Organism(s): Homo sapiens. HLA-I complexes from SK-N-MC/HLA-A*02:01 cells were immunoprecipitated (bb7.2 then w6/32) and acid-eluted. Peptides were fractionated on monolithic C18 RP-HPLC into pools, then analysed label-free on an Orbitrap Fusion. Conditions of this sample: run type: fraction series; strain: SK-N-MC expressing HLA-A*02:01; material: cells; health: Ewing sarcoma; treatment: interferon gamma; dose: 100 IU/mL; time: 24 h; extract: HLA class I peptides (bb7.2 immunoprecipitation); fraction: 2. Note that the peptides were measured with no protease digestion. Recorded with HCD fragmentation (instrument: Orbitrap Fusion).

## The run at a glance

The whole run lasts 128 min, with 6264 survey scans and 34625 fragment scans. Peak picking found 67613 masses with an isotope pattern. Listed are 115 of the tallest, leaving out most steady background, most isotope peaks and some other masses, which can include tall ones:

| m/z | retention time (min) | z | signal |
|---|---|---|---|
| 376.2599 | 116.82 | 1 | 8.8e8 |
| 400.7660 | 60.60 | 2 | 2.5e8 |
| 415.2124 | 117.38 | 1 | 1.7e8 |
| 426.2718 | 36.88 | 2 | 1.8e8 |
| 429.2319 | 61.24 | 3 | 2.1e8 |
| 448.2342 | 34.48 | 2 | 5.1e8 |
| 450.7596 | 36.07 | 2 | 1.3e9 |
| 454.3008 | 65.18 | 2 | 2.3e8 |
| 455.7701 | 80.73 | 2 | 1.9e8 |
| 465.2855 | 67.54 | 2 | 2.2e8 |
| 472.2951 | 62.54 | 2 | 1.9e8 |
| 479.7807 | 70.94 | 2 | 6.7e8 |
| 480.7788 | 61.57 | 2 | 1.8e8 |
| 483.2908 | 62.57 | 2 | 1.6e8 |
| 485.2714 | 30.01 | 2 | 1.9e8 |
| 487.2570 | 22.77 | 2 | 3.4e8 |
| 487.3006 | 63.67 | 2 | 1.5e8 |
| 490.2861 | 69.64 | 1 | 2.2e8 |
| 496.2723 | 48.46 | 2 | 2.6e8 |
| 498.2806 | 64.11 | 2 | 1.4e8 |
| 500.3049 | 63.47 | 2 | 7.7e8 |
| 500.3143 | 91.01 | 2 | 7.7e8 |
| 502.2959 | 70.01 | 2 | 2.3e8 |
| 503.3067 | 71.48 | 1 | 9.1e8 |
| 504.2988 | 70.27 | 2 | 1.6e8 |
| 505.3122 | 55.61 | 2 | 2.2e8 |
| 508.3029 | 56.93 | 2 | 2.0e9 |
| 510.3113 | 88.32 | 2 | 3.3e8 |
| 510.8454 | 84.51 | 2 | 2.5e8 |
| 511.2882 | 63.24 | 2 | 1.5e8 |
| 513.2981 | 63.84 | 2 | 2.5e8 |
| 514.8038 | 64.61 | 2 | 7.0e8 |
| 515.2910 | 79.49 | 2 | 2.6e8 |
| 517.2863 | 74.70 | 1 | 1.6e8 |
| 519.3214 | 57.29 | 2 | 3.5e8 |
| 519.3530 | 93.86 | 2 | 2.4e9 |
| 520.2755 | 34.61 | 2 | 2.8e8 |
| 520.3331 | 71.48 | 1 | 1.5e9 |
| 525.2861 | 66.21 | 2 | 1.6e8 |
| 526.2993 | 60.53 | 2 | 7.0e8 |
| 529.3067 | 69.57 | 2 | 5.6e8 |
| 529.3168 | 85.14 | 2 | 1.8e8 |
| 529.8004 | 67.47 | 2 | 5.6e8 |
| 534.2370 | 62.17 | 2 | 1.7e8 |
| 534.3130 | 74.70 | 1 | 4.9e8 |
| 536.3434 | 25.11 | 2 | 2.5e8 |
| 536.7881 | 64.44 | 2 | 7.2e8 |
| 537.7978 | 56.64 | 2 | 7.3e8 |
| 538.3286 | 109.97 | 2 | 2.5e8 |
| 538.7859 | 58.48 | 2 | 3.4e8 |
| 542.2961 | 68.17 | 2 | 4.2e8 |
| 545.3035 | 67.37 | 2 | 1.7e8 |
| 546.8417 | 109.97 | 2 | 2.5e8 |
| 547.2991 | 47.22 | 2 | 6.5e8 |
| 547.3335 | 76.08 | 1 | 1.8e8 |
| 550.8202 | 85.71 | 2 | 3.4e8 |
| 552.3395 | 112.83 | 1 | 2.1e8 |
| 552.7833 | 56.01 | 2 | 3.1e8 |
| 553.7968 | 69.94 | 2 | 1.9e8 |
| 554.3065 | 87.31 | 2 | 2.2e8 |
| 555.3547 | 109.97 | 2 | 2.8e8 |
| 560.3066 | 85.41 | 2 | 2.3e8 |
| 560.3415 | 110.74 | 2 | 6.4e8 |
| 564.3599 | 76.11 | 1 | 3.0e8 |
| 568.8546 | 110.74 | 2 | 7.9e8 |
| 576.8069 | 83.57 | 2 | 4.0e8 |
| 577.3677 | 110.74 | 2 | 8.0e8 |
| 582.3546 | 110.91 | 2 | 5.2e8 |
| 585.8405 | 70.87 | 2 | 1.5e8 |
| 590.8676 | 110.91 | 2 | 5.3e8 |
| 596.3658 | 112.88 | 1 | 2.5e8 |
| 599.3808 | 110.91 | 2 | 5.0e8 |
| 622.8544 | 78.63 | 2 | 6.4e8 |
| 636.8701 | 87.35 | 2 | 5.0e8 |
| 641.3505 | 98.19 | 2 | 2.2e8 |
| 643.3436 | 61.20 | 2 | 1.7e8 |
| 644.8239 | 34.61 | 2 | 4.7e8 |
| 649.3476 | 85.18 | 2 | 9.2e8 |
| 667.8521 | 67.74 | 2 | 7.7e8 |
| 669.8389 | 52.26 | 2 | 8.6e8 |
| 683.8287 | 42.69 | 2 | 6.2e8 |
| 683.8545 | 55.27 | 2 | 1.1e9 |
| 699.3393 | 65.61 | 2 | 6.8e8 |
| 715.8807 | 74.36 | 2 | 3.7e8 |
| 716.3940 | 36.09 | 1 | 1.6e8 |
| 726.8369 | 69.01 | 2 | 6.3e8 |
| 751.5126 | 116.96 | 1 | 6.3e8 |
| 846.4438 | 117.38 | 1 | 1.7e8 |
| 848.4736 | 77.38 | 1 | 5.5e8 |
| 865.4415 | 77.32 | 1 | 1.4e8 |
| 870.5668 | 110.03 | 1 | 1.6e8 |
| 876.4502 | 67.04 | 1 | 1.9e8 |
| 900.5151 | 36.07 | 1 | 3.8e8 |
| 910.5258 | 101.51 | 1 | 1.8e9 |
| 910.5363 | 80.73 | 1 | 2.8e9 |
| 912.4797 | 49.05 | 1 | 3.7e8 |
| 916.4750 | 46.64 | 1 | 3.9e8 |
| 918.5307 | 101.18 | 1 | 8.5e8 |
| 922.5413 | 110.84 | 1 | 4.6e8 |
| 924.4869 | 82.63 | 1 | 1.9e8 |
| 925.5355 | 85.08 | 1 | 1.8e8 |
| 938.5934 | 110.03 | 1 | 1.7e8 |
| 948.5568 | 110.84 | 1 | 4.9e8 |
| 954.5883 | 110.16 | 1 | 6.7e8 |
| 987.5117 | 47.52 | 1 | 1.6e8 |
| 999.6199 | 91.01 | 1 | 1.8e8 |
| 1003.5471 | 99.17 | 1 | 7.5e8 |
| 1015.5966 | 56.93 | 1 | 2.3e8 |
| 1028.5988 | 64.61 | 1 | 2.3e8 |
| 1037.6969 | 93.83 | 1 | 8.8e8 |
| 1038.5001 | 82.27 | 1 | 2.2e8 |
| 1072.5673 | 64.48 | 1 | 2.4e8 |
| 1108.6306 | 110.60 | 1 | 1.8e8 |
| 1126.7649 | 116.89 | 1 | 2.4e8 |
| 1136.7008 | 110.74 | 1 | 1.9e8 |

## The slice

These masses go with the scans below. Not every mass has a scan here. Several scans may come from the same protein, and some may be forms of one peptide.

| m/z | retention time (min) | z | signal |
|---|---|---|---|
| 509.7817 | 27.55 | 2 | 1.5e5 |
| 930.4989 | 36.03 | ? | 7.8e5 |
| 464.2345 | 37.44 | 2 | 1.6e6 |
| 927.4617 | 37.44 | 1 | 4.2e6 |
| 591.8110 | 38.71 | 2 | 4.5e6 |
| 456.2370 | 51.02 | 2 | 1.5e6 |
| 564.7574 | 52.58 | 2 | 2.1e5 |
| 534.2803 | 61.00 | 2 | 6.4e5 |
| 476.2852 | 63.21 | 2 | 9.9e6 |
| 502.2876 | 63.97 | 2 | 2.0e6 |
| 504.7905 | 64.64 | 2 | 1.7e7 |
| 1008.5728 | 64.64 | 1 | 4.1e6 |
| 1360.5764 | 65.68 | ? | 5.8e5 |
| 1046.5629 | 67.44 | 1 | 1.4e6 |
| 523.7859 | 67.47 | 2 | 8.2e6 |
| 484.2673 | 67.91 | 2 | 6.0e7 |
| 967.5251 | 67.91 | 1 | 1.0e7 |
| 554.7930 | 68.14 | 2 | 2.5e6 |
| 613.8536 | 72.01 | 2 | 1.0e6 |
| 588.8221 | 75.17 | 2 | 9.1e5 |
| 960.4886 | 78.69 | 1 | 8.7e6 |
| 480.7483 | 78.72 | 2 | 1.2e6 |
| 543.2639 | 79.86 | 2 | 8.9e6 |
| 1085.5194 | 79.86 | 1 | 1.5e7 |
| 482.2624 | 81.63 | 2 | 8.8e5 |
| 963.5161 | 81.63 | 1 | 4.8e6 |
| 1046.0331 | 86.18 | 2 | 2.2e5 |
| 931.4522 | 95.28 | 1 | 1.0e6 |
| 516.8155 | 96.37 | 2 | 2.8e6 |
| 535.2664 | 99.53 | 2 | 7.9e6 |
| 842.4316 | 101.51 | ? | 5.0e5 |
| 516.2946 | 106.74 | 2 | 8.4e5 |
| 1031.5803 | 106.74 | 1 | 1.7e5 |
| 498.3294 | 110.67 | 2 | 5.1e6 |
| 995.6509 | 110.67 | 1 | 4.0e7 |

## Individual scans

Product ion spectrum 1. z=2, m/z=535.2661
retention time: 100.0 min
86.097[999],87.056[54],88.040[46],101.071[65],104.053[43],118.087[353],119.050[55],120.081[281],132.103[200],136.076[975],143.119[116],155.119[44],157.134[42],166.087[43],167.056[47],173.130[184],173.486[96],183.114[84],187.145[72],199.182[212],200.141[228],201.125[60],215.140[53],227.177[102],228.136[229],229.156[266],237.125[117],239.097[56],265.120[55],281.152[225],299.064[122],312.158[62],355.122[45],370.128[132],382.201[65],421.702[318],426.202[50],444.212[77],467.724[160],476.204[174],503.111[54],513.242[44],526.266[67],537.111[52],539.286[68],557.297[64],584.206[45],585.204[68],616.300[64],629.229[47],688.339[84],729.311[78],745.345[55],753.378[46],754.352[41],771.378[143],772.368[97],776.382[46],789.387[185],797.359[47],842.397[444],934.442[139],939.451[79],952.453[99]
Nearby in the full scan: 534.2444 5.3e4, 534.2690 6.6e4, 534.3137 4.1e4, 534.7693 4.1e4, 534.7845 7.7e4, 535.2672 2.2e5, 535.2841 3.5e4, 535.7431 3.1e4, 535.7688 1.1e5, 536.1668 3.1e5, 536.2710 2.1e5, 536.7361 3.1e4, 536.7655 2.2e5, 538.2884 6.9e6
Labelled peaks: 118.087 = y1, 281.152 = y2, 382.201 = y3, 513.242 = y4, 842.397 = y7, 228.136 = b2, 444.212 = b4, 557.297 = b5, 688.339 = b6, 789.387 = b7, 952.453 = b8, 426.202 = b4-H2O, 539.286 = b5-H2O, 771.378 = b7-H2O, 934.442 = b8-H2O, 87.056 = a1, 200.141 = a2, 526.266 = precursor-H2O(2+), 187.145 = TL-CO internal, 215.140 = TL internal, 237.125 = TY-CO internal, 265.120 = TY internal, 86.097 = imm. L/I, 88.040 = imm. D, 104.053 = imm. M, 136.076 = imm. Y
Assignment: NLDTLMTYV
Confidence: likely
Next best: DEKAIMTYV, unlikely

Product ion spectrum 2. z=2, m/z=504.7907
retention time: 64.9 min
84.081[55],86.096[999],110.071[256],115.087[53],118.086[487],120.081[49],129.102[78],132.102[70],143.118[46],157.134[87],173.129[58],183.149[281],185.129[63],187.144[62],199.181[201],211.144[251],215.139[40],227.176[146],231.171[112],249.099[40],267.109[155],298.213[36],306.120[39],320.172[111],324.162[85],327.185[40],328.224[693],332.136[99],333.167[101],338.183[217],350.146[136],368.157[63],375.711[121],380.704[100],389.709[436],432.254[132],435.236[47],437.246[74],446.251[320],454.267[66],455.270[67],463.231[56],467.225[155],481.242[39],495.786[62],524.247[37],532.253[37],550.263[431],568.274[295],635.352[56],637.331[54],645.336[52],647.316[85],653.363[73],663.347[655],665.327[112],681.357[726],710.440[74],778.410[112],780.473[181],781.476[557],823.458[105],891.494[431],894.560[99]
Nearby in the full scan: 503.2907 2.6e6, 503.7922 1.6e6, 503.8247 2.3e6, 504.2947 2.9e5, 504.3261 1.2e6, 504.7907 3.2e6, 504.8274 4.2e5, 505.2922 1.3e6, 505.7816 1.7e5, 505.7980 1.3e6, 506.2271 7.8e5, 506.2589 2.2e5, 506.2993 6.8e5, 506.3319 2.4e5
Labelled peaks: 118.086 = y1, 231.171 = y2, 328.224 = y3, 338.183 = b3, 467.225 = b4, 568.274 = b5, 681.357 = b6, 778.410 = b7, 389.709 = b7(2+), 891.494 = b8, 446.251 = b8(2+), 320.172 = b3-H2O, 550.263 = b5-H2O, 663.347 = b6-H2O, 380.704 = b7-H2O(2+), 437.246 = b8-H2O(2+), 173.129 = a2, 653.363 = a6, 495.786 = precursor-H2O(2+), 183.149 = IP-CO internal, 187.144 = TI-CO internal, 211.144 = IP internal, 215.139 = TI internal, 249.099 = HE-H2O internal, 267.109 = HE internal, 350.146 = HET-H2O internal, 368.157 = HET internal, 481.242 = IHET internal, 86.096 = imm. L/I, 110.071 = imm. H
Assignment: SIHETIPLV
Confidence: confident

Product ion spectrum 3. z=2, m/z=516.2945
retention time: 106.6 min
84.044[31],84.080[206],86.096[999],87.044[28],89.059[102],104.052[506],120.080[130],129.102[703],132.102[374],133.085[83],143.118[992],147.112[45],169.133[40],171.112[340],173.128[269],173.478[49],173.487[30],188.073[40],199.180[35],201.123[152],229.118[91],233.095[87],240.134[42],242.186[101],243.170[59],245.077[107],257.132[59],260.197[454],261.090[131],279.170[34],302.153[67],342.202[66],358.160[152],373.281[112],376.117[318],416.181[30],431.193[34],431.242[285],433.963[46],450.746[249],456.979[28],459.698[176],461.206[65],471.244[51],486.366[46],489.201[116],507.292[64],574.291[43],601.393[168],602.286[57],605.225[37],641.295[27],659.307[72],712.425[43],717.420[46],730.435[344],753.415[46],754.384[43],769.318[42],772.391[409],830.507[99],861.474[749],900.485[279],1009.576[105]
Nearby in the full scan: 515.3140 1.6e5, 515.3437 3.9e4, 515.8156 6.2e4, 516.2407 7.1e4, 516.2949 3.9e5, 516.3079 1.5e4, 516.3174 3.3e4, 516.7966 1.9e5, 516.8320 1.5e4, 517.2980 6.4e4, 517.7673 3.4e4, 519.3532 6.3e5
Labelled peaks: 132.102 = y1, 260.197 = y2, 373.281 = y3, 486.366 = y4, 601.393 = y5, 730.435 = y6, 861.474 = y7, 431.242 = y7(2+), 171.112 = b2, 302.153 = b3, 431.193 = b4, 659.307 = b6, 772.391 = b7, 900.485 = b8, 450.746 = b8(2+), 242.186 = y2-H2O, 243.170 = y2-NH3, 712.425 = y6-H2O, 641.295 = b6-H2O, 754.384 = b7-H2O, 143.118 = a2, 507.292 = precursor-H2O(2+), 201.123 = DL-CO internal, 229.118 = DL internal, 233.095 = ME-CO internal, 245.077 = ED internal, 261.090 = ME internal, 342.202 = DLL internal, 358.160 = EDL internal, 376.117 = MED internal, 471.244 = EDLL internal, 489.201 = LMED internal, 84.044 = imm. E-H2O, 84.080 = imm. K-NH3, 86.096 = imm. L/I, 104.052 = imm. M
Assignment: GLMEDLLKL
Confidence: confident

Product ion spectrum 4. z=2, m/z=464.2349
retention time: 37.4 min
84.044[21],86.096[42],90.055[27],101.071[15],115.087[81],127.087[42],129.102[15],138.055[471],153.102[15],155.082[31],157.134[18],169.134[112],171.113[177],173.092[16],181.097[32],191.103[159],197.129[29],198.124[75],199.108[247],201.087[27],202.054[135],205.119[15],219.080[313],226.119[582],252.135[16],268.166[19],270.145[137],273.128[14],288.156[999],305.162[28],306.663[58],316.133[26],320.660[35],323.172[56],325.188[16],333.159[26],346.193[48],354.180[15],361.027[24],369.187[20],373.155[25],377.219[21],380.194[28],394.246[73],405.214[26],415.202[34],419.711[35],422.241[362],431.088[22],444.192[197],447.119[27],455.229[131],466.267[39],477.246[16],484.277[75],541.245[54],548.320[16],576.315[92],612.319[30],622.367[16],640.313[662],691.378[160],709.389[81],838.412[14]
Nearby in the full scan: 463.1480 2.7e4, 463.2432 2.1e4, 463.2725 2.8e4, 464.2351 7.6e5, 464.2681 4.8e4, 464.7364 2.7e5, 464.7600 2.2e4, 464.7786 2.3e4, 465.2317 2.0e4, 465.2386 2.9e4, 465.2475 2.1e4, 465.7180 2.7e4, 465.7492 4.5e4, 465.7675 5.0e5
Labelled peaks: 90.055 = y1, 191.103 = y2, 288.156 = y3, 484.277 = y5, 709.389 = y7, 219.080 = b2, 316.133 = b3, 444.192 = b4, 541.245 = b5, 640.313 = b6, 838.412 = b8, 173.092 = y2-H2O, 270.145 = y3-H2O, 466.267 = y5-H2O, 691.378 = y7-H2O, 155.082 = b2-CH4SO, 252.135 = b3-CH4SO, 380.194 = b4-CH4SO, 477.246 = b5-CH4SO, 576.315 = b6-CH4SO, 612.319 = a6, 455.229 = precursor-H2O(2+), 169.134 = PV-CO internal, 171.113 = PT-CO internal, 181.097 = PT-H2O internal, 197.129 = PV internal, 198.124 = PQ-CO internal, 199.108 = PT internal, 226.119 = PQ internal, 323.172 = PQP internal, 325.188 = QPV internal, 373.155 = M[Oxidation]PQ internal, 422.241 = PQPV internal, 84.044 = imm. Q-NH3, 101.071 = imm. Q
Assignment: AM[Oxidation]PQPVPTA
Confidence: confident

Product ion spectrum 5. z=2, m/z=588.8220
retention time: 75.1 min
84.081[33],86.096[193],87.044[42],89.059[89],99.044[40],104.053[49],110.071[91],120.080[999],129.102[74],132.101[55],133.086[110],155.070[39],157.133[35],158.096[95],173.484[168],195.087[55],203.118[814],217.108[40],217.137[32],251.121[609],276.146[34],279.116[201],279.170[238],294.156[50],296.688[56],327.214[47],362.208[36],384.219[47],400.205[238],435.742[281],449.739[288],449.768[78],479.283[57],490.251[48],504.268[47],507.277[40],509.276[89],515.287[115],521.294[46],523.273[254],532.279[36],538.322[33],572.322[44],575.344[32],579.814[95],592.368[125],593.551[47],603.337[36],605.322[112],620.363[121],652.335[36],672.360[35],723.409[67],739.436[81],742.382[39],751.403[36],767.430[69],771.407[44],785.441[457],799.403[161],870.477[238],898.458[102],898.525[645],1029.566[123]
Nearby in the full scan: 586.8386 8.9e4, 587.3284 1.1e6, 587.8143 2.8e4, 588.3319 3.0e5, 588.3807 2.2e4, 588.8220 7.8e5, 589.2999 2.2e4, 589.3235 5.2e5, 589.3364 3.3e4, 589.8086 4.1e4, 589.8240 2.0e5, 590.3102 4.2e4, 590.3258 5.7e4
Labelled peaks: 132.101 = y1, 279.170 = y2, 572.322 = y5, 785.441 = y7, 898.525 = y8, 449.768 = y8(2+), 1029.566 = y9, 515.287 = y9(2+), 279.116 = b2, 605.322 = b5, 742.382 = b6, 799.403 = b7, 400.205 = b7(2+), 449.739 = b8(2+), 523.273 = b9(2+), 251.121 = a2, 771.407 = a7, 579.814 = precursor-H2O(2+), 195.087 = HG internal, 294.156 = HGV internal, 327.214 = LGR internal, 86.096 = imm. L/I, 104.053 = imm. M, 110.071 = imm. H, 120.080 = imm. F
Assignment: FMLGRHGVFL
Confidence: confident

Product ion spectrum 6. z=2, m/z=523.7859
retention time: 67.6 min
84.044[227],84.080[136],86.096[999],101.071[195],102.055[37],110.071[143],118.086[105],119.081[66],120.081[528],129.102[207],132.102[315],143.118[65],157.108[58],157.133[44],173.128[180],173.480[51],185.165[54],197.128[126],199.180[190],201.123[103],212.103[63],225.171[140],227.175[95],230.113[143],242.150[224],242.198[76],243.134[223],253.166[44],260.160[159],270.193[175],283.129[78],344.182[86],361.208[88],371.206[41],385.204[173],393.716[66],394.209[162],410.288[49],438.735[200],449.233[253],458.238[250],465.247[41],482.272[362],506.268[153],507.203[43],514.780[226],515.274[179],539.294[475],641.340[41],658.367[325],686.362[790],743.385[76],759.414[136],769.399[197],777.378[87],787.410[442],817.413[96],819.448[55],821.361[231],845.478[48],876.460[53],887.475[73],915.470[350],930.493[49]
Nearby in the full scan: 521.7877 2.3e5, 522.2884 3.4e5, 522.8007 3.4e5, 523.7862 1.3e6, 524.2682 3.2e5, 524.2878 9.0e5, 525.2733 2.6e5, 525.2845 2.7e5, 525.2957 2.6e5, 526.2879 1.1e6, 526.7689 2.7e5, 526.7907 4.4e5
Labelled peaks: 132.102 = y1, 260.160 = y2, 361.208 = y3, 777.378 = y7, 270.193 = b2, 482.272 = b4, 539.294 = b5, 686.362 = b6, 787.410 = b7, 394.209 = b7(2+), 915.470 = b8, 458.238 = b8(2+), 242.150 = y2-H2O, 243.134 = y2-NH3, 344.182 = y3-NH3, 253.166 = b2-NH3, 465.247 = b4-NH3, 769.399 = b7-H2O, 385.204 = b7-H2O(2+), 449.233 = b8-H2O(2+), 242.198 = a2, 658.367 = a6, 759.414 = a7, 887.475 = a8, 514.780 = precursor-H2O(2+), 515.274 = precursor-NH3(2+), 212.103 = TQ-H2O internal, 230.113 = TQ internal, 84.044 = imm. Q-NH3, 86.096 = imm. L/I, 101.071 = imm. Q, 120.081 = imm. F
Assignment: RLPDGFTQL
Confidence: confident

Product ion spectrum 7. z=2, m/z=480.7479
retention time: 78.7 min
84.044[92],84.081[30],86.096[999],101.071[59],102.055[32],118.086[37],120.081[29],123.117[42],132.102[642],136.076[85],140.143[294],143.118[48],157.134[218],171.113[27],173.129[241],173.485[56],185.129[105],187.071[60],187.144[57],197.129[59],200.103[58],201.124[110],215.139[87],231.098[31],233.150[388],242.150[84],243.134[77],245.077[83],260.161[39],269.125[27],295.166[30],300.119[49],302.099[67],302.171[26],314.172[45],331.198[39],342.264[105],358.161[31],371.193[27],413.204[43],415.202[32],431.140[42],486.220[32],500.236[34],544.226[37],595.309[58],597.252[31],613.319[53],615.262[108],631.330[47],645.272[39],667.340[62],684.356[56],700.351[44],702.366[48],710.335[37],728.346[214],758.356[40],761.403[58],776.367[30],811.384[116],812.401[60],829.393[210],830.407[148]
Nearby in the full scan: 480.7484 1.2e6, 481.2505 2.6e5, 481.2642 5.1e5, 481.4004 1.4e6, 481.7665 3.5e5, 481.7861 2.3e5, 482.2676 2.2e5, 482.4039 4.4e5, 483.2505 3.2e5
Labelled peaks: 132.102 = y1, 233.150 = y2, 776.367 = y7, 185.129 = b2, 242.150 = b3, 371.193 = b4, 486.220 = b5, 615.262 = b6, 728.346 = b7, 829.393 = b8, 215.139 = y2-H2O, 758.356 = y7-H2O, 597.252 = b6-H2O, 710.335 = b7-H2O, 811.384 = b8-H2O, 157.134 = a2, 700.351 = a7, 143.118 = LG-CO internal, 171.113 = LG internal, 187.071 = GE internal, 243.134 = EI internal, 245.077 = ED internal, 302.099 = GED internal, 358.161 = DEI internal, 431.140 = GEDE internal, 84.044 = imm. E-H2O, 86.096 = imm. L/I, 102.055 = imm. E
Assignment: ALGEDEITL
Confidence: confident
Apparently also in the isolation window: SLTESIAQL (2+, m/z 481.26): 201.124 = b2, 260.161 = y2, 302.171 = b3, 331.198 = y3, 631.330 = b6, 702.366 = b7, 761.403 = y7

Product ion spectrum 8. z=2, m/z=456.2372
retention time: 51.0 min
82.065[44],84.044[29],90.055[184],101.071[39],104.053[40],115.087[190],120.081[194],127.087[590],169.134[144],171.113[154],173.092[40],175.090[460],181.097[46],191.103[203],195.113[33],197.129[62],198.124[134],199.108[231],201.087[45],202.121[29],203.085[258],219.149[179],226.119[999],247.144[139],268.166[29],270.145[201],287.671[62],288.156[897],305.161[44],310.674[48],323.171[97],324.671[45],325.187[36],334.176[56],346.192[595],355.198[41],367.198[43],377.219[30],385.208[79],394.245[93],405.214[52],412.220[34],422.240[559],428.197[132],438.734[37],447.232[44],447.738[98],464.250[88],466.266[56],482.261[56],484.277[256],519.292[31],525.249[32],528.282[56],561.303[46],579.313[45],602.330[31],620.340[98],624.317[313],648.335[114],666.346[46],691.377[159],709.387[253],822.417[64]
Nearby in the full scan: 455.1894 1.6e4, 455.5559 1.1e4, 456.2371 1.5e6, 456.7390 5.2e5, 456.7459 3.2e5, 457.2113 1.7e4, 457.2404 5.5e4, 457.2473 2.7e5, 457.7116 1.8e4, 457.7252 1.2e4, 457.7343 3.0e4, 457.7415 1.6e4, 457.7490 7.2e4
Against scan 4, this peptide measures about 16.00 Da lighter. Shared peaks include scan 4's y1, y2, y3, y5 and y7. Moved by the same mass: that scan's b2 to 203.085, b4 to 428.197, b5 to 525.249, b6 to 624.317, b8 to 822.417.
Labelled peaks: 90.055 = y1, 191.103 = y2, 288.156 = y3, 484.277 = y5, 709.387 = y7, 203.085 = b2, 428.197 = b4, 525.249 = b5, 624.317 = b6, 822.417 = b8, 173.092 = y2-H2O, 270.145 = y3-H2O, 466.266 = y5-H2O, 691.377 = y7-H2O, 175.090 = a2, 447.232 = precursor-H2O(2+), 323.171 = PQP internal, 325.187 = QPV internal, 422.240 = PQPV internal, 519.292 = PQPVP internal, 620.340 = PQPVPT internal, 84.044 = imm. Q-NH3, 101.071 = imm. Q, 104.053 = imm. M
Assignment: AMPQPVPTA
Confidence: confident
Apparently also in the isolation window: FVSPPPPTA (2+, m/z 456.74): 247.144 = b2, 334.176 = b3, 385.208 = y4, 482.261 = y5, 528.282 = b5, 579.313 = y6, 666.346 = y7

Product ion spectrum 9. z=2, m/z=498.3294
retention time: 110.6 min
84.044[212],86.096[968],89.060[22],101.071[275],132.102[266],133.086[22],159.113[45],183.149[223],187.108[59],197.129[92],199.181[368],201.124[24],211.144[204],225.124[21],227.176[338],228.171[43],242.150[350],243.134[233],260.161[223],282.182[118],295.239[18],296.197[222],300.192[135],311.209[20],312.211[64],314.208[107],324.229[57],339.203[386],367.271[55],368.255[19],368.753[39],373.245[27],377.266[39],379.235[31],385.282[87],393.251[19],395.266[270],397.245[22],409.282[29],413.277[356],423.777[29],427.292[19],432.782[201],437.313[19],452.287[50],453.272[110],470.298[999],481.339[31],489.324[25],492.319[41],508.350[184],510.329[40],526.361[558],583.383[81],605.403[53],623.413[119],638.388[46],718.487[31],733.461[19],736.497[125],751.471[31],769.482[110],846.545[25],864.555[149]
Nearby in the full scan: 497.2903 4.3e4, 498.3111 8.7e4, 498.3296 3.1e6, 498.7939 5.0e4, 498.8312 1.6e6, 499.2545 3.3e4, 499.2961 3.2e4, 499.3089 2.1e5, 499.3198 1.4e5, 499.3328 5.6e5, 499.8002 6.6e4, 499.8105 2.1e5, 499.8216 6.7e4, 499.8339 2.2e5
Labelled peaks: 132.102 = y1, 260.161 = y2, 373.245 = y3, 470.298 = y4, 583.383 = y5, 769.482 = y7, 227.176 = b2, 314.208 = b3, 413.277 = b4, 526.361 = b5, 623.413 = b6, 736.497 = b7, 864.555 = b8, 242.150 = y2-H2O, 243.134 = y2-NH3, 452.287 = y4-H2O, 453.272 = y4-NH3, 751.471 = y7-H2O, 296.197 = b3-H2O, 395.266 = b4-H2O, 508.350 = b5-H2O, 605.403 = b6-H2O, 718.487 = b7-H2O, 846.545 = b8-H2O, 199.181 = a2, 385.282 = a4, 489.324 = precursor-H2O(2+), 159.113 = SV-CO internal, 183.149 = IP-CO internal, 187.108 = SV internal, 201.124 = LS internal, 211.144 = IP internal, 282.182 = LSV-H2O internal, 300.192 = LSV internal, 324.229 = IPL internal, 339.203 = PLQ internal, 397.245 = SVIP internal, 84.044 = imm. Q-NH3, 86.096 = imm. L/I, 101.071 = imm. Q
Assignment: ILSVIPLQL
Confidence: confident

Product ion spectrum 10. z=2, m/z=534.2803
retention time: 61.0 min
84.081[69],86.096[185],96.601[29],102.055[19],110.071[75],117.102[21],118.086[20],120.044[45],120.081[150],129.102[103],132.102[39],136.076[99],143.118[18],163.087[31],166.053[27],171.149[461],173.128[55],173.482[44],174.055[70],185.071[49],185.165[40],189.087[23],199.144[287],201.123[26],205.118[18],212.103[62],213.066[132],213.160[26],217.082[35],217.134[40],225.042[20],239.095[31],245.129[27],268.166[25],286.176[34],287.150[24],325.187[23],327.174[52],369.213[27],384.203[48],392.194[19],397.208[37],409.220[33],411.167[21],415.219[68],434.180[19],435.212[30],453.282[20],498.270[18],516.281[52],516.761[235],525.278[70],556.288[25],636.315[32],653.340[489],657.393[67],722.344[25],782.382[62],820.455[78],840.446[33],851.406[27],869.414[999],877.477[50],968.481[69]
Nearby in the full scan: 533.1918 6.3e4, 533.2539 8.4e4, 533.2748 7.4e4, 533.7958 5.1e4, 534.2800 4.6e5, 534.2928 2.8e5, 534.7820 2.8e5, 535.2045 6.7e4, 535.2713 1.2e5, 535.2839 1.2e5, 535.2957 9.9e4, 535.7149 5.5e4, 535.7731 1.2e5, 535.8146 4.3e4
Labelled peaks: 409.220 = y3, 556.288 = y4, 653.340 = y5, 327.174 = y5(2+), 782.382 = y6, 869.414 = y7, 435.212 = y7(2+), 968.481 = y8, 199.144 = b2, 286.176 = b3, 415.219 = b4, 392.194 = y3-NH3, 636.315 = y5-NH3, 851.406 = y7-H2O, 268.166 = b3-H2O, 397.208 = b4-H2O, 171.149 = a2, 525.278 = precursor-H2O(2+), 189.087 = SE-CO internal, 217.082 = SE internal, 217.134 = PF-CO internal, 245.129 = PF internal, 102.055 = imm. E, 120.081 = imm. F
Assignment: VVSEPFRSF
Confidence: confident

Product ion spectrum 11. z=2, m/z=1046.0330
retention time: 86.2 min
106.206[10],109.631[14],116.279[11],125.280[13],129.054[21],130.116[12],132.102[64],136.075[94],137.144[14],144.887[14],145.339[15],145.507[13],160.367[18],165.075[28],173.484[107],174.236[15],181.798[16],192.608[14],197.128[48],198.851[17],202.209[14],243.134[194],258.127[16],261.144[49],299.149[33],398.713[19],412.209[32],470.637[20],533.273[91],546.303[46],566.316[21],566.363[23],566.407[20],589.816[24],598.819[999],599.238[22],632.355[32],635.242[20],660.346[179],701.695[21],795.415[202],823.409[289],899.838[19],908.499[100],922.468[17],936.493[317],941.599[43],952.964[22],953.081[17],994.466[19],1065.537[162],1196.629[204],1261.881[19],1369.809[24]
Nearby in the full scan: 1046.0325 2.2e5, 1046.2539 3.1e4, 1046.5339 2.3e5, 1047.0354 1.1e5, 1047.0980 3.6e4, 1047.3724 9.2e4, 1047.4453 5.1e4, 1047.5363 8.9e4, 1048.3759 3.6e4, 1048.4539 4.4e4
Labelled peaks: no ion series assigned
Assignment: unassigned

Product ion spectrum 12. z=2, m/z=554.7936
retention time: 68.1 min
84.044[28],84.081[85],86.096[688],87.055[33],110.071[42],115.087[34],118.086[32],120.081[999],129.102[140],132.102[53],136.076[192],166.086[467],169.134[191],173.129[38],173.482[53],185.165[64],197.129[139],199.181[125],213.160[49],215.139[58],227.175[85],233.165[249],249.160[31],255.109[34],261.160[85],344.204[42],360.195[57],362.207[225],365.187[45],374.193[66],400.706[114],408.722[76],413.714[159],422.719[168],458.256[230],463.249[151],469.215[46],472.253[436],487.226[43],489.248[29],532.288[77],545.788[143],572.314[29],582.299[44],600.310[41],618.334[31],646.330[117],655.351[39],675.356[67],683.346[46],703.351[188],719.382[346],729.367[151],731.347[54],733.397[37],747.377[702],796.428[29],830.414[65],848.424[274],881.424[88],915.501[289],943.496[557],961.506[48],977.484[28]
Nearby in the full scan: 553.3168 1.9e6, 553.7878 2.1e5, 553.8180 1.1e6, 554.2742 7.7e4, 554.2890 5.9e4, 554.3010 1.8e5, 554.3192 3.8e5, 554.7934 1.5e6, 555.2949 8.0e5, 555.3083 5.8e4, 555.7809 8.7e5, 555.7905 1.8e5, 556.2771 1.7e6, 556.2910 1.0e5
Labelled peaks: 166.086 = y1, 362.207 = y3, 733.397 = y6, 848.424 = y7, 961.506 = y8, 261.160 = b2, 532.288 = b4, 646.330 = b5, 747.377 = b6, 374.193 = b6(2+), 422.719 = b7(2+), 943.496 = b8, 472.253 = b8(2+), 830.414 = y7-H2O, 729.367 = b6-H2O, 365.187 = b6-H2O(2+), 413.714 = b7-H2O(2+), 233.165 = a2, 618.334 = a5, 719.382 = a6, 915.501 = a8, 545.788 = precursor-H2O(2+), 169.134 = PV-CO internal, 197.129 = PV internal, 487.226 = DRNT internal, 86.096 = imm. L/I, 87.055 = imm. N, 120.081 = imm. F
Assignment: FLDRNTPVF
Confidence: confident

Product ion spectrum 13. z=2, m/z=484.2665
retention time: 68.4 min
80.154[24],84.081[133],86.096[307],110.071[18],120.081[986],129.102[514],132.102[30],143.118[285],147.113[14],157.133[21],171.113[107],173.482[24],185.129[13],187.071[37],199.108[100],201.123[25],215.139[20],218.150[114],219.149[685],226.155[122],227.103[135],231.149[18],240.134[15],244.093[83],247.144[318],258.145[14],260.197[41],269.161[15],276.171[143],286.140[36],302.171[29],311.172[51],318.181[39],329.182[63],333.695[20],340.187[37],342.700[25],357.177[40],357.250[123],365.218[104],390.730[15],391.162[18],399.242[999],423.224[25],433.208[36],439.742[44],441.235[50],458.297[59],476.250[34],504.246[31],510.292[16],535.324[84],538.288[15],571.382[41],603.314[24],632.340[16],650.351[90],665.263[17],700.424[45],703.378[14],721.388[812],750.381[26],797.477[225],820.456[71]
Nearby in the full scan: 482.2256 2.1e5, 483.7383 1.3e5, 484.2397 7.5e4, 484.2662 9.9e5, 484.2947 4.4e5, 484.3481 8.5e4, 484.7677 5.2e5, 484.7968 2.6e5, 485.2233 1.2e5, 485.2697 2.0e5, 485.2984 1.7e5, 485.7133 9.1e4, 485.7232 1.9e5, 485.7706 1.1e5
Labelled peaks: 218.150 = y2, 365.218 = y3, 535.324 = y5, 650.351 = y6, 721.388 = y7, 820.456 = y8, 247.144 = b2, 318.181 = b3, 433.208 = b4, 603.314 = b6, 750.381 = b7, 439.742 = b8(2+), 201.123 = y2-NH3, 632.340 = y6-H2O, 703.378 = y7-H2O, 219.149 = a2, 187.071 = AD internal, 244.093 = ADG internal, 276.171 = FK internal, 286.140 = VAD internal, 357.177 = ADGI internal, 84.081 = imm. K-NH3, 86.096 = imm. L/I, 120.081 = imm. F
Assignment: FVADGIFKA
Confidence: confident
Apparently also in the isolation window: GLPEITPKL (2+, m/z 484.29): 132.102 = y1, 171.113 = b2, 260.197 = y2, 357.250 = y3, 458.297 = y4, 510.292 = b5, 571.382 = y5, 700.424 = y6, 797.477 = y7

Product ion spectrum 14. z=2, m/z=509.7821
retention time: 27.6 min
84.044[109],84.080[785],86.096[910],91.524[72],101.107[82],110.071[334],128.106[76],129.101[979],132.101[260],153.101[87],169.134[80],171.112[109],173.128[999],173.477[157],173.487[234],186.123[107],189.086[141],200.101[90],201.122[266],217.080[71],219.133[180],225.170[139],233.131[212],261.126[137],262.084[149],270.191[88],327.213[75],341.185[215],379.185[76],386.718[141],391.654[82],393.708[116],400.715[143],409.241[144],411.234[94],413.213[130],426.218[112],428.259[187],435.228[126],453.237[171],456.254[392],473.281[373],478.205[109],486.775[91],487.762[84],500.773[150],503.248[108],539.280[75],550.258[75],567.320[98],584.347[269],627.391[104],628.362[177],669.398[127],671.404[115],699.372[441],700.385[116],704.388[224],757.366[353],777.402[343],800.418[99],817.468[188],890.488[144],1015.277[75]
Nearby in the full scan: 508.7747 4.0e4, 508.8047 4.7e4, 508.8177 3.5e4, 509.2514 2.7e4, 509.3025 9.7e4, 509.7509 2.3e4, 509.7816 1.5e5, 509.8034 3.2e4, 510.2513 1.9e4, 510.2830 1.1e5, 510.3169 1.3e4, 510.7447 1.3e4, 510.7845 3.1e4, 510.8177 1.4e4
Labelled peaks: 132.101 = y1, 219.133 = y2, 270.191 = b2, 327.213 = b3, 456.254 = b4, 584.347 = b5, 699.372 = b6, 800.418 = b7, 400.715 = b7(2+), 201.122 = y2-H2O, 567.320 = b5-NH3, 341.185 = b6-H2O(2+), 435.228 = b8-H2O(2+), 428.259 = a4, 500.773 = precursor-H2O(2+), 84.044 = imm. E-H2O, 84.080 = imm. K-NH3, 86.096 = imm. L/I, 101.107 = imm. K
Assignment: RLGEKDTSL
Confidence: confident

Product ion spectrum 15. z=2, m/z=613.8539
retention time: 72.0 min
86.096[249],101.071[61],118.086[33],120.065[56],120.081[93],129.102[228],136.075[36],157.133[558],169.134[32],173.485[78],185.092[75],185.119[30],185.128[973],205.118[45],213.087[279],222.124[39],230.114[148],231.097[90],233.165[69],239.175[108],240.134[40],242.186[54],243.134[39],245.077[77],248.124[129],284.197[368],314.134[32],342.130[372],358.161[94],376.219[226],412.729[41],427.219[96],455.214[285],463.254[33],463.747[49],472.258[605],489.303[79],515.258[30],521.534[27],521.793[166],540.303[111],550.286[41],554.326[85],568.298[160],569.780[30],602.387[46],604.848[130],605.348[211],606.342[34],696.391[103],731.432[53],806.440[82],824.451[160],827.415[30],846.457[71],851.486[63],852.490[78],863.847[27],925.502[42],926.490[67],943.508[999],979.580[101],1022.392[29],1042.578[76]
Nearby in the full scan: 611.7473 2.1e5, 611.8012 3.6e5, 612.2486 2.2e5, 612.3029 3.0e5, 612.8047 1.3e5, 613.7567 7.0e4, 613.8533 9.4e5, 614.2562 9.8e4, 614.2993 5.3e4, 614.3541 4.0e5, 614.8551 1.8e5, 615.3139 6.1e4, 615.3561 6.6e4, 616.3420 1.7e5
Labelled peaks: 120.065 = y1, 248.124 = y2, 376.219 = y3, 489.303 = y4, 602.387 = y5, 731.432 = y6, 846.457 = y7, 943.508 = y8, 472.258 = y8(2+), 1042.578 = y9, 521.793 = y9(2+), 185.128 = b2, 284.197 = b3, 851.486 = b8, 979.580 = b9, 554.326 = b10(2+), 230.114 = y2-H2O, 231.097 = y2-NH3, 925.502 = y8-H2O, 926.490 = y8-NH3, 463.254 = y8-H2O(2+), 463.747 = y8-NH3(2+), 157.133 = a2, 604.848 = precursor-H2O(2+), 185.092 = PD-CO internal, 213.087 = PD internal, 242.186 = LK internal, 243.134 = EL internal, 245.077 = DE internal, 342.130 = PDE internal, 358.161 = DEL internal, 455.214 = PDEL internal, 568.298 = PDELL internal, 696.391 = PDELLK internal, 86.096 = imm. L/I, 101.071 = imm. Q
Assignment: ALVPDELLKQT
Confidence: confident

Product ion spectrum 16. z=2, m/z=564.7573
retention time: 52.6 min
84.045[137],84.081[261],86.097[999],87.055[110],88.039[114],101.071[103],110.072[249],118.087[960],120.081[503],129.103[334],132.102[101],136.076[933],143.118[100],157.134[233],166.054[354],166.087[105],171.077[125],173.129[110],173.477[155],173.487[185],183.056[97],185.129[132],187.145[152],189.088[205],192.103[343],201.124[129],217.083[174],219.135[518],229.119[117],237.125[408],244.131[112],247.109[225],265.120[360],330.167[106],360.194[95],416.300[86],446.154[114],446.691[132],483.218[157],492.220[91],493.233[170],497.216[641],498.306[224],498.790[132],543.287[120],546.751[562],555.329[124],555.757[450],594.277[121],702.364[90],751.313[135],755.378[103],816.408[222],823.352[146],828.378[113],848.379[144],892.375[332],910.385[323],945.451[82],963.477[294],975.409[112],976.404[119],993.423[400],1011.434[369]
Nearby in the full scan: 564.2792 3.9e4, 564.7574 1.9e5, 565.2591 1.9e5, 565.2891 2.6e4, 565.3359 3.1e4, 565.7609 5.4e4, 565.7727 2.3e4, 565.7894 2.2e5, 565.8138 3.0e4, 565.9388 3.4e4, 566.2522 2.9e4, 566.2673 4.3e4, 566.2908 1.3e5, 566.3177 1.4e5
Labelled peaks: 118.087 = y1, 219.135 = y2, 751.313 = y7, 265.120 = b2, 493.233 = b4, 594.277 = b5, 823.352 = b7, 910.385 = b8, 1011.434 = b9, 201.124 = y2-H2O, 247.109 = b2-H2O, 360.194 = b3-H2O, 892.375 = b8-H2O, 993.423 = b9-H2O, 237.125 = a2, 555.757 = precursor-H2O(2+), 171.077 = ST-H2O internal, 189.088 = ST internal, 217.083 = DT internal, 229.119 = ID internal, 330.167 = TID internal, 446.154 = DTDN internal, 86.097 = imm. L/I, 87.055 = imm. N, 88.039 = imm. D, 136.076 = imm. Y
Assignment: YTIDTDNSTV
Confidence: confident

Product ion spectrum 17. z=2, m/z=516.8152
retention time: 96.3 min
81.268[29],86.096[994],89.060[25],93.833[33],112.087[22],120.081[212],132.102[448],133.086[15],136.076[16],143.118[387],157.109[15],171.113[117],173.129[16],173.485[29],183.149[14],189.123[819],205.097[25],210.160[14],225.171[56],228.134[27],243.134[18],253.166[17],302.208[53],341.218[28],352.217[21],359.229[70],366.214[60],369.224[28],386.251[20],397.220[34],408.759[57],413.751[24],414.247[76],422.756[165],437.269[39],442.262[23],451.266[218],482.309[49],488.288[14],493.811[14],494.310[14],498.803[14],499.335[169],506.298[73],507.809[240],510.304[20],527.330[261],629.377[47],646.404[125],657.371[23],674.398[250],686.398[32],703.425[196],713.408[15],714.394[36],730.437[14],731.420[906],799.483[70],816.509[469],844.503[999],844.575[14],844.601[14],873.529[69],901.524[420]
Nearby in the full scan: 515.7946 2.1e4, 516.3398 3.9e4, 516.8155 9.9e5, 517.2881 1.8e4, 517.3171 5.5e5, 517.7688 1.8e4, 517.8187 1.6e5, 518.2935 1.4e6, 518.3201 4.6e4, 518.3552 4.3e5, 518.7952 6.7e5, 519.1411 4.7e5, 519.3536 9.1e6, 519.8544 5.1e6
Labelled peaks: 132.102 = y1, 189.123 = y2, 302.208 = y3, 359.229 = y4, 506.298 = y5, 414.247 = b4, 527.330 = b5, 674.398 = b6, 731.420 = b7, 366.214 = b7(2+), 844.503 = b8, 422.756 = b8(2+), 901.524 = b9, 451.266 = b9(2+), 171.113 = y2-H2O, 341.218 = y4-H2O, 253.166 = b2-NH3, 397.220 = b4-NH3, 510.304 = b5-NH3, 657.371 = b6-NH3, 713.408 = b7-H2O, 714.394 = b7-NH3, 413.751 = b8-H2O(2+), 442.262 = b9-H2O(2+), 386.251 = a4, 499.335 = a5, 646.404 = a6, 703.425 = a7, 816.509 = a8, 873.529 = a9, 507.809 = precursor-H2O(2+), 205.097 = FG internal, 228.134 = GLG internal, 86.096 = imm. L/I, 112.087 = imm. R-NH3, 120.081 = imm. F
Assignment: RLGSIFGLGL
Confidence: confident

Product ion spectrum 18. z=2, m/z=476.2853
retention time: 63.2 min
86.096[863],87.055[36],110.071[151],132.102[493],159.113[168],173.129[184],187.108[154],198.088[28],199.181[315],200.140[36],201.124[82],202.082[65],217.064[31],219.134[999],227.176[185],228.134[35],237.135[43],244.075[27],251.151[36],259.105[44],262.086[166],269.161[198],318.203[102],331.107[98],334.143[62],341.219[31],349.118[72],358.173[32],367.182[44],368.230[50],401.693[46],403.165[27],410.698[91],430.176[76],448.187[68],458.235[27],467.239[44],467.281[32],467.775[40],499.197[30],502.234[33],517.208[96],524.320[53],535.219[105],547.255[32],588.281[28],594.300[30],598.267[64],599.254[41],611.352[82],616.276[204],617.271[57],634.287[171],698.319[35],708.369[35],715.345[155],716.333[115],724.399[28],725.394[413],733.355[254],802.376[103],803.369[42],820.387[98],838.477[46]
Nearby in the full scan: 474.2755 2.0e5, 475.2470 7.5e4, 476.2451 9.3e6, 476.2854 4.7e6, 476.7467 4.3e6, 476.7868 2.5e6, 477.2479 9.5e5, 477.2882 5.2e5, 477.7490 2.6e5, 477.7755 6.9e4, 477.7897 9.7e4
Labelled peaks: 132.102 = y1, 269.161 = y2, 368.230 = y3, 524.320 = y5, 611.352 = y6, 725.394 = y7, 838.477 = y8, 227.176 = b2, 341.219 = b3, 251.151 = y2-H2O, 708.369 = y7-NH3, 199.181 = a2, 467.281 = precursor-H2O(2+), 467.775 = precursor-NH3(2+), 259.105 = NSG internal, 358.173 = NSGV internal, 86.096 = imm. L/I, 87.055 = imm. N, 110.071 = imm. H
Assignment: LLNSGVVHL
Confidence: confident
Apparently also in the isolation window: SVM[Oxidation]NSVVSL (2+, m/z 476.24): 187.108 = b2, 219.134 = y2, 318.203 = y3, 334.143 = b3, 448.187 = b4, 535.219 = b5, 634.287 = b6, 733.355 = b7, 820.387 = b8

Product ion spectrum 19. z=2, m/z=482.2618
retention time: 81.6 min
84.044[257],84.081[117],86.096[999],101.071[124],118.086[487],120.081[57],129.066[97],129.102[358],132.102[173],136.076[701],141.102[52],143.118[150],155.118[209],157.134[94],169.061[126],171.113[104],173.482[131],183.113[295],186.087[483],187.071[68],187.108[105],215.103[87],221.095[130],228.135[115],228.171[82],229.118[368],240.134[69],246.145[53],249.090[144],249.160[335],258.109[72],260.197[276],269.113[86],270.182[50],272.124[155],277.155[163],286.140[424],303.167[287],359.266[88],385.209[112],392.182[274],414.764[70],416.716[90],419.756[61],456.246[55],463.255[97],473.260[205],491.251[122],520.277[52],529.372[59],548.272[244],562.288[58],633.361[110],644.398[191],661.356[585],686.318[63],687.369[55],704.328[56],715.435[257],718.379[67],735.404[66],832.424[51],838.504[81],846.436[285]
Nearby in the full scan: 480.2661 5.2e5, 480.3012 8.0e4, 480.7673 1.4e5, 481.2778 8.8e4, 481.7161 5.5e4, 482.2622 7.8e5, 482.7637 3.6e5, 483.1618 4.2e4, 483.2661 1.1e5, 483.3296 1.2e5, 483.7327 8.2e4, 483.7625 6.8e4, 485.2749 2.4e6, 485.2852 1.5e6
Labelled peaks: 118.086 = y1, 246.145 = y2, 303.167 = y3, 687.369 = y7, 277.155 = b2, 392.182 = b3, 491.251 = b4, 548.272 = b5, 661.356 = b6, 718.379 = b7, 846.436 = b8, 228.135 = y2-H2O, 229.118 = y2-NH3, 286.140 = y3-NH3, 456.246 = y5-NH3, 249.160 = a2, 463.255 = a4, 520.277 = a5, 633.361 = a6, 473.260 = precursor-H2O(2+), 143.118 = GI-CO internal, 171.113 = GI internal, 186.087 = GQ internal, 187.108 = DV-CO internal, 215.103 = DV internal, 270.182 = VGI internal, 272.124 = DVG internal, 385.209 = LDVG internal, 84.044 = imm. Q-NH3, 86.096 = imm. L/I, 101.071 = imm. Q, 136.076 = imm. Y
Assignment: YLDVGIGQV
Confidence: confident

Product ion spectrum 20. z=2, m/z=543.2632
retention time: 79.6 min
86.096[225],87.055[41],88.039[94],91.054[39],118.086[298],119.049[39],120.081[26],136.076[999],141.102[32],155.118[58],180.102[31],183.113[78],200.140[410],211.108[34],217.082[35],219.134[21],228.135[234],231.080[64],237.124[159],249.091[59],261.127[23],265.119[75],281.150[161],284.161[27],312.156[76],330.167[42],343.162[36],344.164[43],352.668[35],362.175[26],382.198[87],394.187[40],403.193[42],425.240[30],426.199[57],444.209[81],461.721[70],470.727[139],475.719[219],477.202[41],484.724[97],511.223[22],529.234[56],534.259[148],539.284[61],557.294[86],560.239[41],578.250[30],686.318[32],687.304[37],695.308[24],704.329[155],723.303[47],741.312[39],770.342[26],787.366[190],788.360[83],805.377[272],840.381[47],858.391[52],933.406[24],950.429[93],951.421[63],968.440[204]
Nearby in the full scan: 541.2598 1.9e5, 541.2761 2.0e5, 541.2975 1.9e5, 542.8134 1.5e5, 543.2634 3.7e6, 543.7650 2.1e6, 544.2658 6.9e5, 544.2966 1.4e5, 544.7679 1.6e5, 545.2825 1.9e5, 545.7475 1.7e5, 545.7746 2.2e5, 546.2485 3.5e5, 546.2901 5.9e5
Labelled peaks: 118.086 = y1, 281.150 = y2, 382.198 = y3, 529.234 = y4, 858.391 = y7, 228.135 = b2, 343.162 = b3, 444.209 = b4, 557.294 = b5, 704.329 = b6, 805.377 = b7, 968.440 = b8, 511.223 = y4-H2O, 840.381 = y7-H2O, 211.108 = b2-NH3, 426.199 = b4-H2O, 539.284 = b5-H2O, 686.318 = b6-H2O, 687.304 = b6-NH3, 787.366 = b7-H2O, 950.429 = b8-H2O, 951.421 = b8-NH3, 87.055 = a1, 200.140 = a2, 534.259 = precursor-H2O(2+), 217.082 = DT internal, 231.080 = M[Oxidation]T-H2O internal, 237.124 = TY-CO internal, 249.091 = M[Oxidation]T internal, 261.127 = LM[Oxidation] internal, 265.119 = TY internal, 312.156 = LDT-H2O internal, 330.167 = LDT internal, 344.164 = TLM[Oxidation]-H2O internal, 362.175 = TLM[Oxidation] internal, 477.202 = DTLM[Oxidation] internal, 86.096 = imm. L/I, 88.039 = imm. D, 136.076 = imm. Y
Assignment: NLDTLM[Oxidation]TYV
Confidence: confident

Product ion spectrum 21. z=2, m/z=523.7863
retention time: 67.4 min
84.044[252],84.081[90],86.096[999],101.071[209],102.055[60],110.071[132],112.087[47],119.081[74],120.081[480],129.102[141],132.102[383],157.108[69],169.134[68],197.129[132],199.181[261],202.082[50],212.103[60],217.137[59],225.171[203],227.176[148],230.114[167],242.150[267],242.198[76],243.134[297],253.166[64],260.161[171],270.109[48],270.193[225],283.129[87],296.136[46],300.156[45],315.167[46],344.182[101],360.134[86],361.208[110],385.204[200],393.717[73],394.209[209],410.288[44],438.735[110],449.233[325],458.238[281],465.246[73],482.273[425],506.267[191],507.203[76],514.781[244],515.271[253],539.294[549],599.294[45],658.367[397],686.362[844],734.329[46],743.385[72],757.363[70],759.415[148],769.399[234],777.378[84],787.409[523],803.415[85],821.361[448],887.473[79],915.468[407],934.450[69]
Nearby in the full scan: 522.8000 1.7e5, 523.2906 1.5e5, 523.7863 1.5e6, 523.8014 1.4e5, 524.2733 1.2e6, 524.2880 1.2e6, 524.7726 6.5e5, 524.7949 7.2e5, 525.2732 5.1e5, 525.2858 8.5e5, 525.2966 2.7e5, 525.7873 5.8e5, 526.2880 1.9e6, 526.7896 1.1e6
The same precursor as scan 6 and at about the same time. Recurring here: that scan's b7, b7(2+), b8, b8(2+), y1, y2, y3 and y7.
Labelled peaks: 132.102 = y1, 260.161 = y2, 361.208 = y3, 777.378 = y7, 270.193 = b2, 482.273 = b4, 539.294 = b5, 686.362 = b6, 787.409 = b7, 394.209 = b7(2+), 915.468 = b8, 458.238 = b8(2+), 242.150 = y2-H2O, 243.134 = y2-NH3, 344.182 = y3-NH3, 253.166 = b2-NH3, 465.246 = b4-NH3, 769.399 = b7-H2O, 385.204 = b7-H2O(2+), 449.233 = b8-H2O(2+), 242.198 = a2, 658.367 = a6, 759.415 = a7, 887.473 = a8, 514.781 = precursor-H2O(2+), 515.271 = precursor-NH3(2+), 212.103 = TQ-H2O internal, 230.114 = TQ internal, 270.109 = PDG internal, 84.044 = imm. Q-NH3, 86.096 = imm. L/I, 101.071 = imm. Q, 112.087 = imm. R-NH3, 120.081 = imm. F
Assignment: RLPDGFTQL
Confidence: confident
Apparently also in the isolation window: LLSNLFHGM[Oxidation] (2+, m/z 524.27): 227.176 = b2, 360.134 = y3, 507.203 = y4, 734.329 = y6, 821.361 = y7, 934.450 = y8

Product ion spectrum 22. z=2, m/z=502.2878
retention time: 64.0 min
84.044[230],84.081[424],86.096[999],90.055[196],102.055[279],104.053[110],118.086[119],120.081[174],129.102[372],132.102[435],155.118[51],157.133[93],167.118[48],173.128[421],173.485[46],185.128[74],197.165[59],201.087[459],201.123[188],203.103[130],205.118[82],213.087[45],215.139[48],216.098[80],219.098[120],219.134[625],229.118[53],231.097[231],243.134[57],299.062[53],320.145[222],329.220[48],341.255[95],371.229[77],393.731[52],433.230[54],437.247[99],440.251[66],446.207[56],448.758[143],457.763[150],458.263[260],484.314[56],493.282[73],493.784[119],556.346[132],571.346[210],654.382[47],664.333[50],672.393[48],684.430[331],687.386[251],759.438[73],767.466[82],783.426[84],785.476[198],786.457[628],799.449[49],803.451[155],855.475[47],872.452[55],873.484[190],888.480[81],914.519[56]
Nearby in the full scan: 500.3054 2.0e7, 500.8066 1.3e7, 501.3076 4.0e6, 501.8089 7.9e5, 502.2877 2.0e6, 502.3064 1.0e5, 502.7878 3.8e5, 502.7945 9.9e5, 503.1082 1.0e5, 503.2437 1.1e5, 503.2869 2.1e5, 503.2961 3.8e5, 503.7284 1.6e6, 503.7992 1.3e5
Labelled peaks: 90.055 = y1, 219.098 = y2, 320.145 = y3, 433.230 = y4, 803.451 = y7, 201.123 = b2, 329.220 = b3, 458.263 = b4, 571.346 = b5, 684.430 = b6, 785.476 = b7, 914.519 = b8, 457.763 = b8(2+), 201.087 = y2-H2O, 440.251 = b4-H2O, 767.466 = b7-H2O, 448.758 = b8-H2O(2+), 173.128 = a2, 493.282 = precursor-H2O(2+), 203.103 = TE-CO internal, 213.087 = TE-H2O internal, 215.139 = IT internal, 231.097 = TE internal, 243.134 = EL internal, 371.229 = LKE internal, 484.314 = LKEL internal, 84.044 = imm. E-H2O, 84.081 = imm. K-NH3, 86.096 = imm. L/I, 102.055 = imm. E
Assignment: SLKELITEA
Confidence: confident

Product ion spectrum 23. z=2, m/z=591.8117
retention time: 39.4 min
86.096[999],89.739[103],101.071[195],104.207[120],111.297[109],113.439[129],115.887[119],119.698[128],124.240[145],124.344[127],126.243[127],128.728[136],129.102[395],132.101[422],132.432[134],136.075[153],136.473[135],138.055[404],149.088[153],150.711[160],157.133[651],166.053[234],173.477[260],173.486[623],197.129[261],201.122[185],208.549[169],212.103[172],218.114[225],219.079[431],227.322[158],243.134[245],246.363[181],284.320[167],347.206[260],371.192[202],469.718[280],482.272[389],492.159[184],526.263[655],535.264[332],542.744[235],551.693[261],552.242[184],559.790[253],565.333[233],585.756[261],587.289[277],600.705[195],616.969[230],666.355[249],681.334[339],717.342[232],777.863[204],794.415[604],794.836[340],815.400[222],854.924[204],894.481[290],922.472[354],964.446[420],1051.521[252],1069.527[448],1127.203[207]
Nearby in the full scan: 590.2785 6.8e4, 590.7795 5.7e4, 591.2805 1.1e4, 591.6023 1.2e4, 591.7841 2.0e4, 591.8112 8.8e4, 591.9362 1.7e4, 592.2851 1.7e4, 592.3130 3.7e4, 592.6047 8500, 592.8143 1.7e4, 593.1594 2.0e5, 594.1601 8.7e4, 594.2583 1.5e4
Labelled peaks: no ion series assigned
Assignment: no peptide assigned
Seems to contain ions of: IPRDPSQQEL (2+, m/z 591.81): 132.101 = y1, 482.272 = b4, 666.355 = b6, 794.415 = b7, 922.472 = b8, 1051.521 = b9, 1069.527 = y9

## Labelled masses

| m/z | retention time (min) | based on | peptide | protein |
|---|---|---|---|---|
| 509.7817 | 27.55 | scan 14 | RLGEKDTSL | PSMD2 |
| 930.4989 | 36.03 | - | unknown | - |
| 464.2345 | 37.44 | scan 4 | AM[Oxidation]PQPVPTA | RPS3 |
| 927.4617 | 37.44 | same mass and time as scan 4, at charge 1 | AM[Oxidation]PQPVPTA | RPS3 |
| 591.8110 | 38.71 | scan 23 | unknown | - |
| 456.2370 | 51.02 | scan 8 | AMPQPVPTA | RPS3 |
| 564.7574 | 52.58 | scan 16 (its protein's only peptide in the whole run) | YTIDTDNSTV | LSM14B (rests on one peptide) |
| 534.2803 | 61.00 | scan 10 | VVSEPFRSF | PSMD2 |
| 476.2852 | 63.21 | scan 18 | LLNSGVVHL | AHCTF1 |
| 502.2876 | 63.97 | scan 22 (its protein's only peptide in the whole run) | SLKELITEA | NOM1 (rests on one peptide) |
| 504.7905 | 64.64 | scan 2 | SIHETIPLV | AHCTF1 |
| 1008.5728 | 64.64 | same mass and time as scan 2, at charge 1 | SIHETIPLV | AHCTF1 |
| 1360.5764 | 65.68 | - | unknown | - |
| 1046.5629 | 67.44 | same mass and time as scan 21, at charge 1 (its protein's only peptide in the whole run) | RLPDGFTQL | SCRIB (rests on one peptide) |
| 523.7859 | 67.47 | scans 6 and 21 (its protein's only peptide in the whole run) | RLPDGFTQL | SCRIB (rests on one peptide) |
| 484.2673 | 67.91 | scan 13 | FVADGIFKA | RPS3 |
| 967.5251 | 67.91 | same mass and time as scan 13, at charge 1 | FVADGIFKA | RPS3 |
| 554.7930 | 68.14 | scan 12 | FLDRNTPVF | GFPT1 (or a close relative) |
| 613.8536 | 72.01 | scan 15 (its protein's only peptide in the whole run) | ALVPDELLKQT | MAST2 (rests on one peptide) |
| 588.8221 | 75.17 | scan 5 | FMLGRHGVFL | PSMD2 |
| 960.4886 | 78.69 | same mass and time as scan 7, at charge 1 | ALGEDEITL | AHCTF1 |
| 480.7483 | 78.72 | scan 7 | ALGEDEITL | AHCTF1 |
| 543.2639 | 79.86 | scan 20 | NLDTLM[Oxidation]TYV | NLGN4X |
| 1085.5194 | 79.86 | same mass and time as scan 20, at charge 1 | NLDTLM[Oxidation]TYV | NLGN4X |
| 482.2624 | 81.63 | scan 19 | YLDVGIGQV | DDHD2 |
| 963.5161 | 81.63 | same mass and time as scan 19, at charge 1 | YLDVGIGQV | DDHD2 |
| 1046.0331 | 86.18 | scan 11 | unknown | - |
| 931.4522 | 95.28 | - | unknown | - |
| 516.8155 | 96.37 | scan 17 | RLGSIFGLGL | PSMD2 |
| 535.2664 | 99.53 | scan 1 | NLDTLMTYV (uncertain) | NLGN4X, if the peptide is right |
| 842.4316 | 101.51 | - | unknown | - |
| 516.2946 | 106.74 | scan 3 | GLMEDLLKL | AHCTF1 |
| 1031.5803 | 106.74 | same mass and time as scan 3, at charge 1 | GLMEDLLKL | AHCTF1 |
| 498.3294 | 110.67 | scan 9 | ILSVIPLQL | GFPT1 (or a close relative) |
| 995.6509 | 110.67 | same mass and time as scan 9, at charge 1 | ILSVIPLQL | GFPT1 (or a close relative) |

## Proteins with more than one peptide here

- Scans 2, 3, 7 and 18: 4 peptides of Protein ELYS (AHCTF1, Q8WYP5). These scans cover residues 22-30, 482-490, 920-928 and 1692-1700 of its 2266 residues.
- Scans 4, 8 and 13: 2 peptides of Small ribosomal subunit protein uS3 (RPS3, P23396). These scans cover residues 11-19 and 235-243 of its 243 residues.
- Scans 5, 10, 14 and 17: 4 peptides of 26S proteasome non-ATPase regulatory subunit 2 (PSMD2, Q13200). These scans cover residues 62-70, 296-305, 478-487 and 582-590 of its 908 residues.
- Scans 9 and 12: 2 peptides of Glutamine--fructose-6-phosphate aminotransferase [isomerizing] 1 (GFPT1, Q06210). These scans cover residues 422-430 and 665-673 of its 699 residues. Each could also come from a close relative.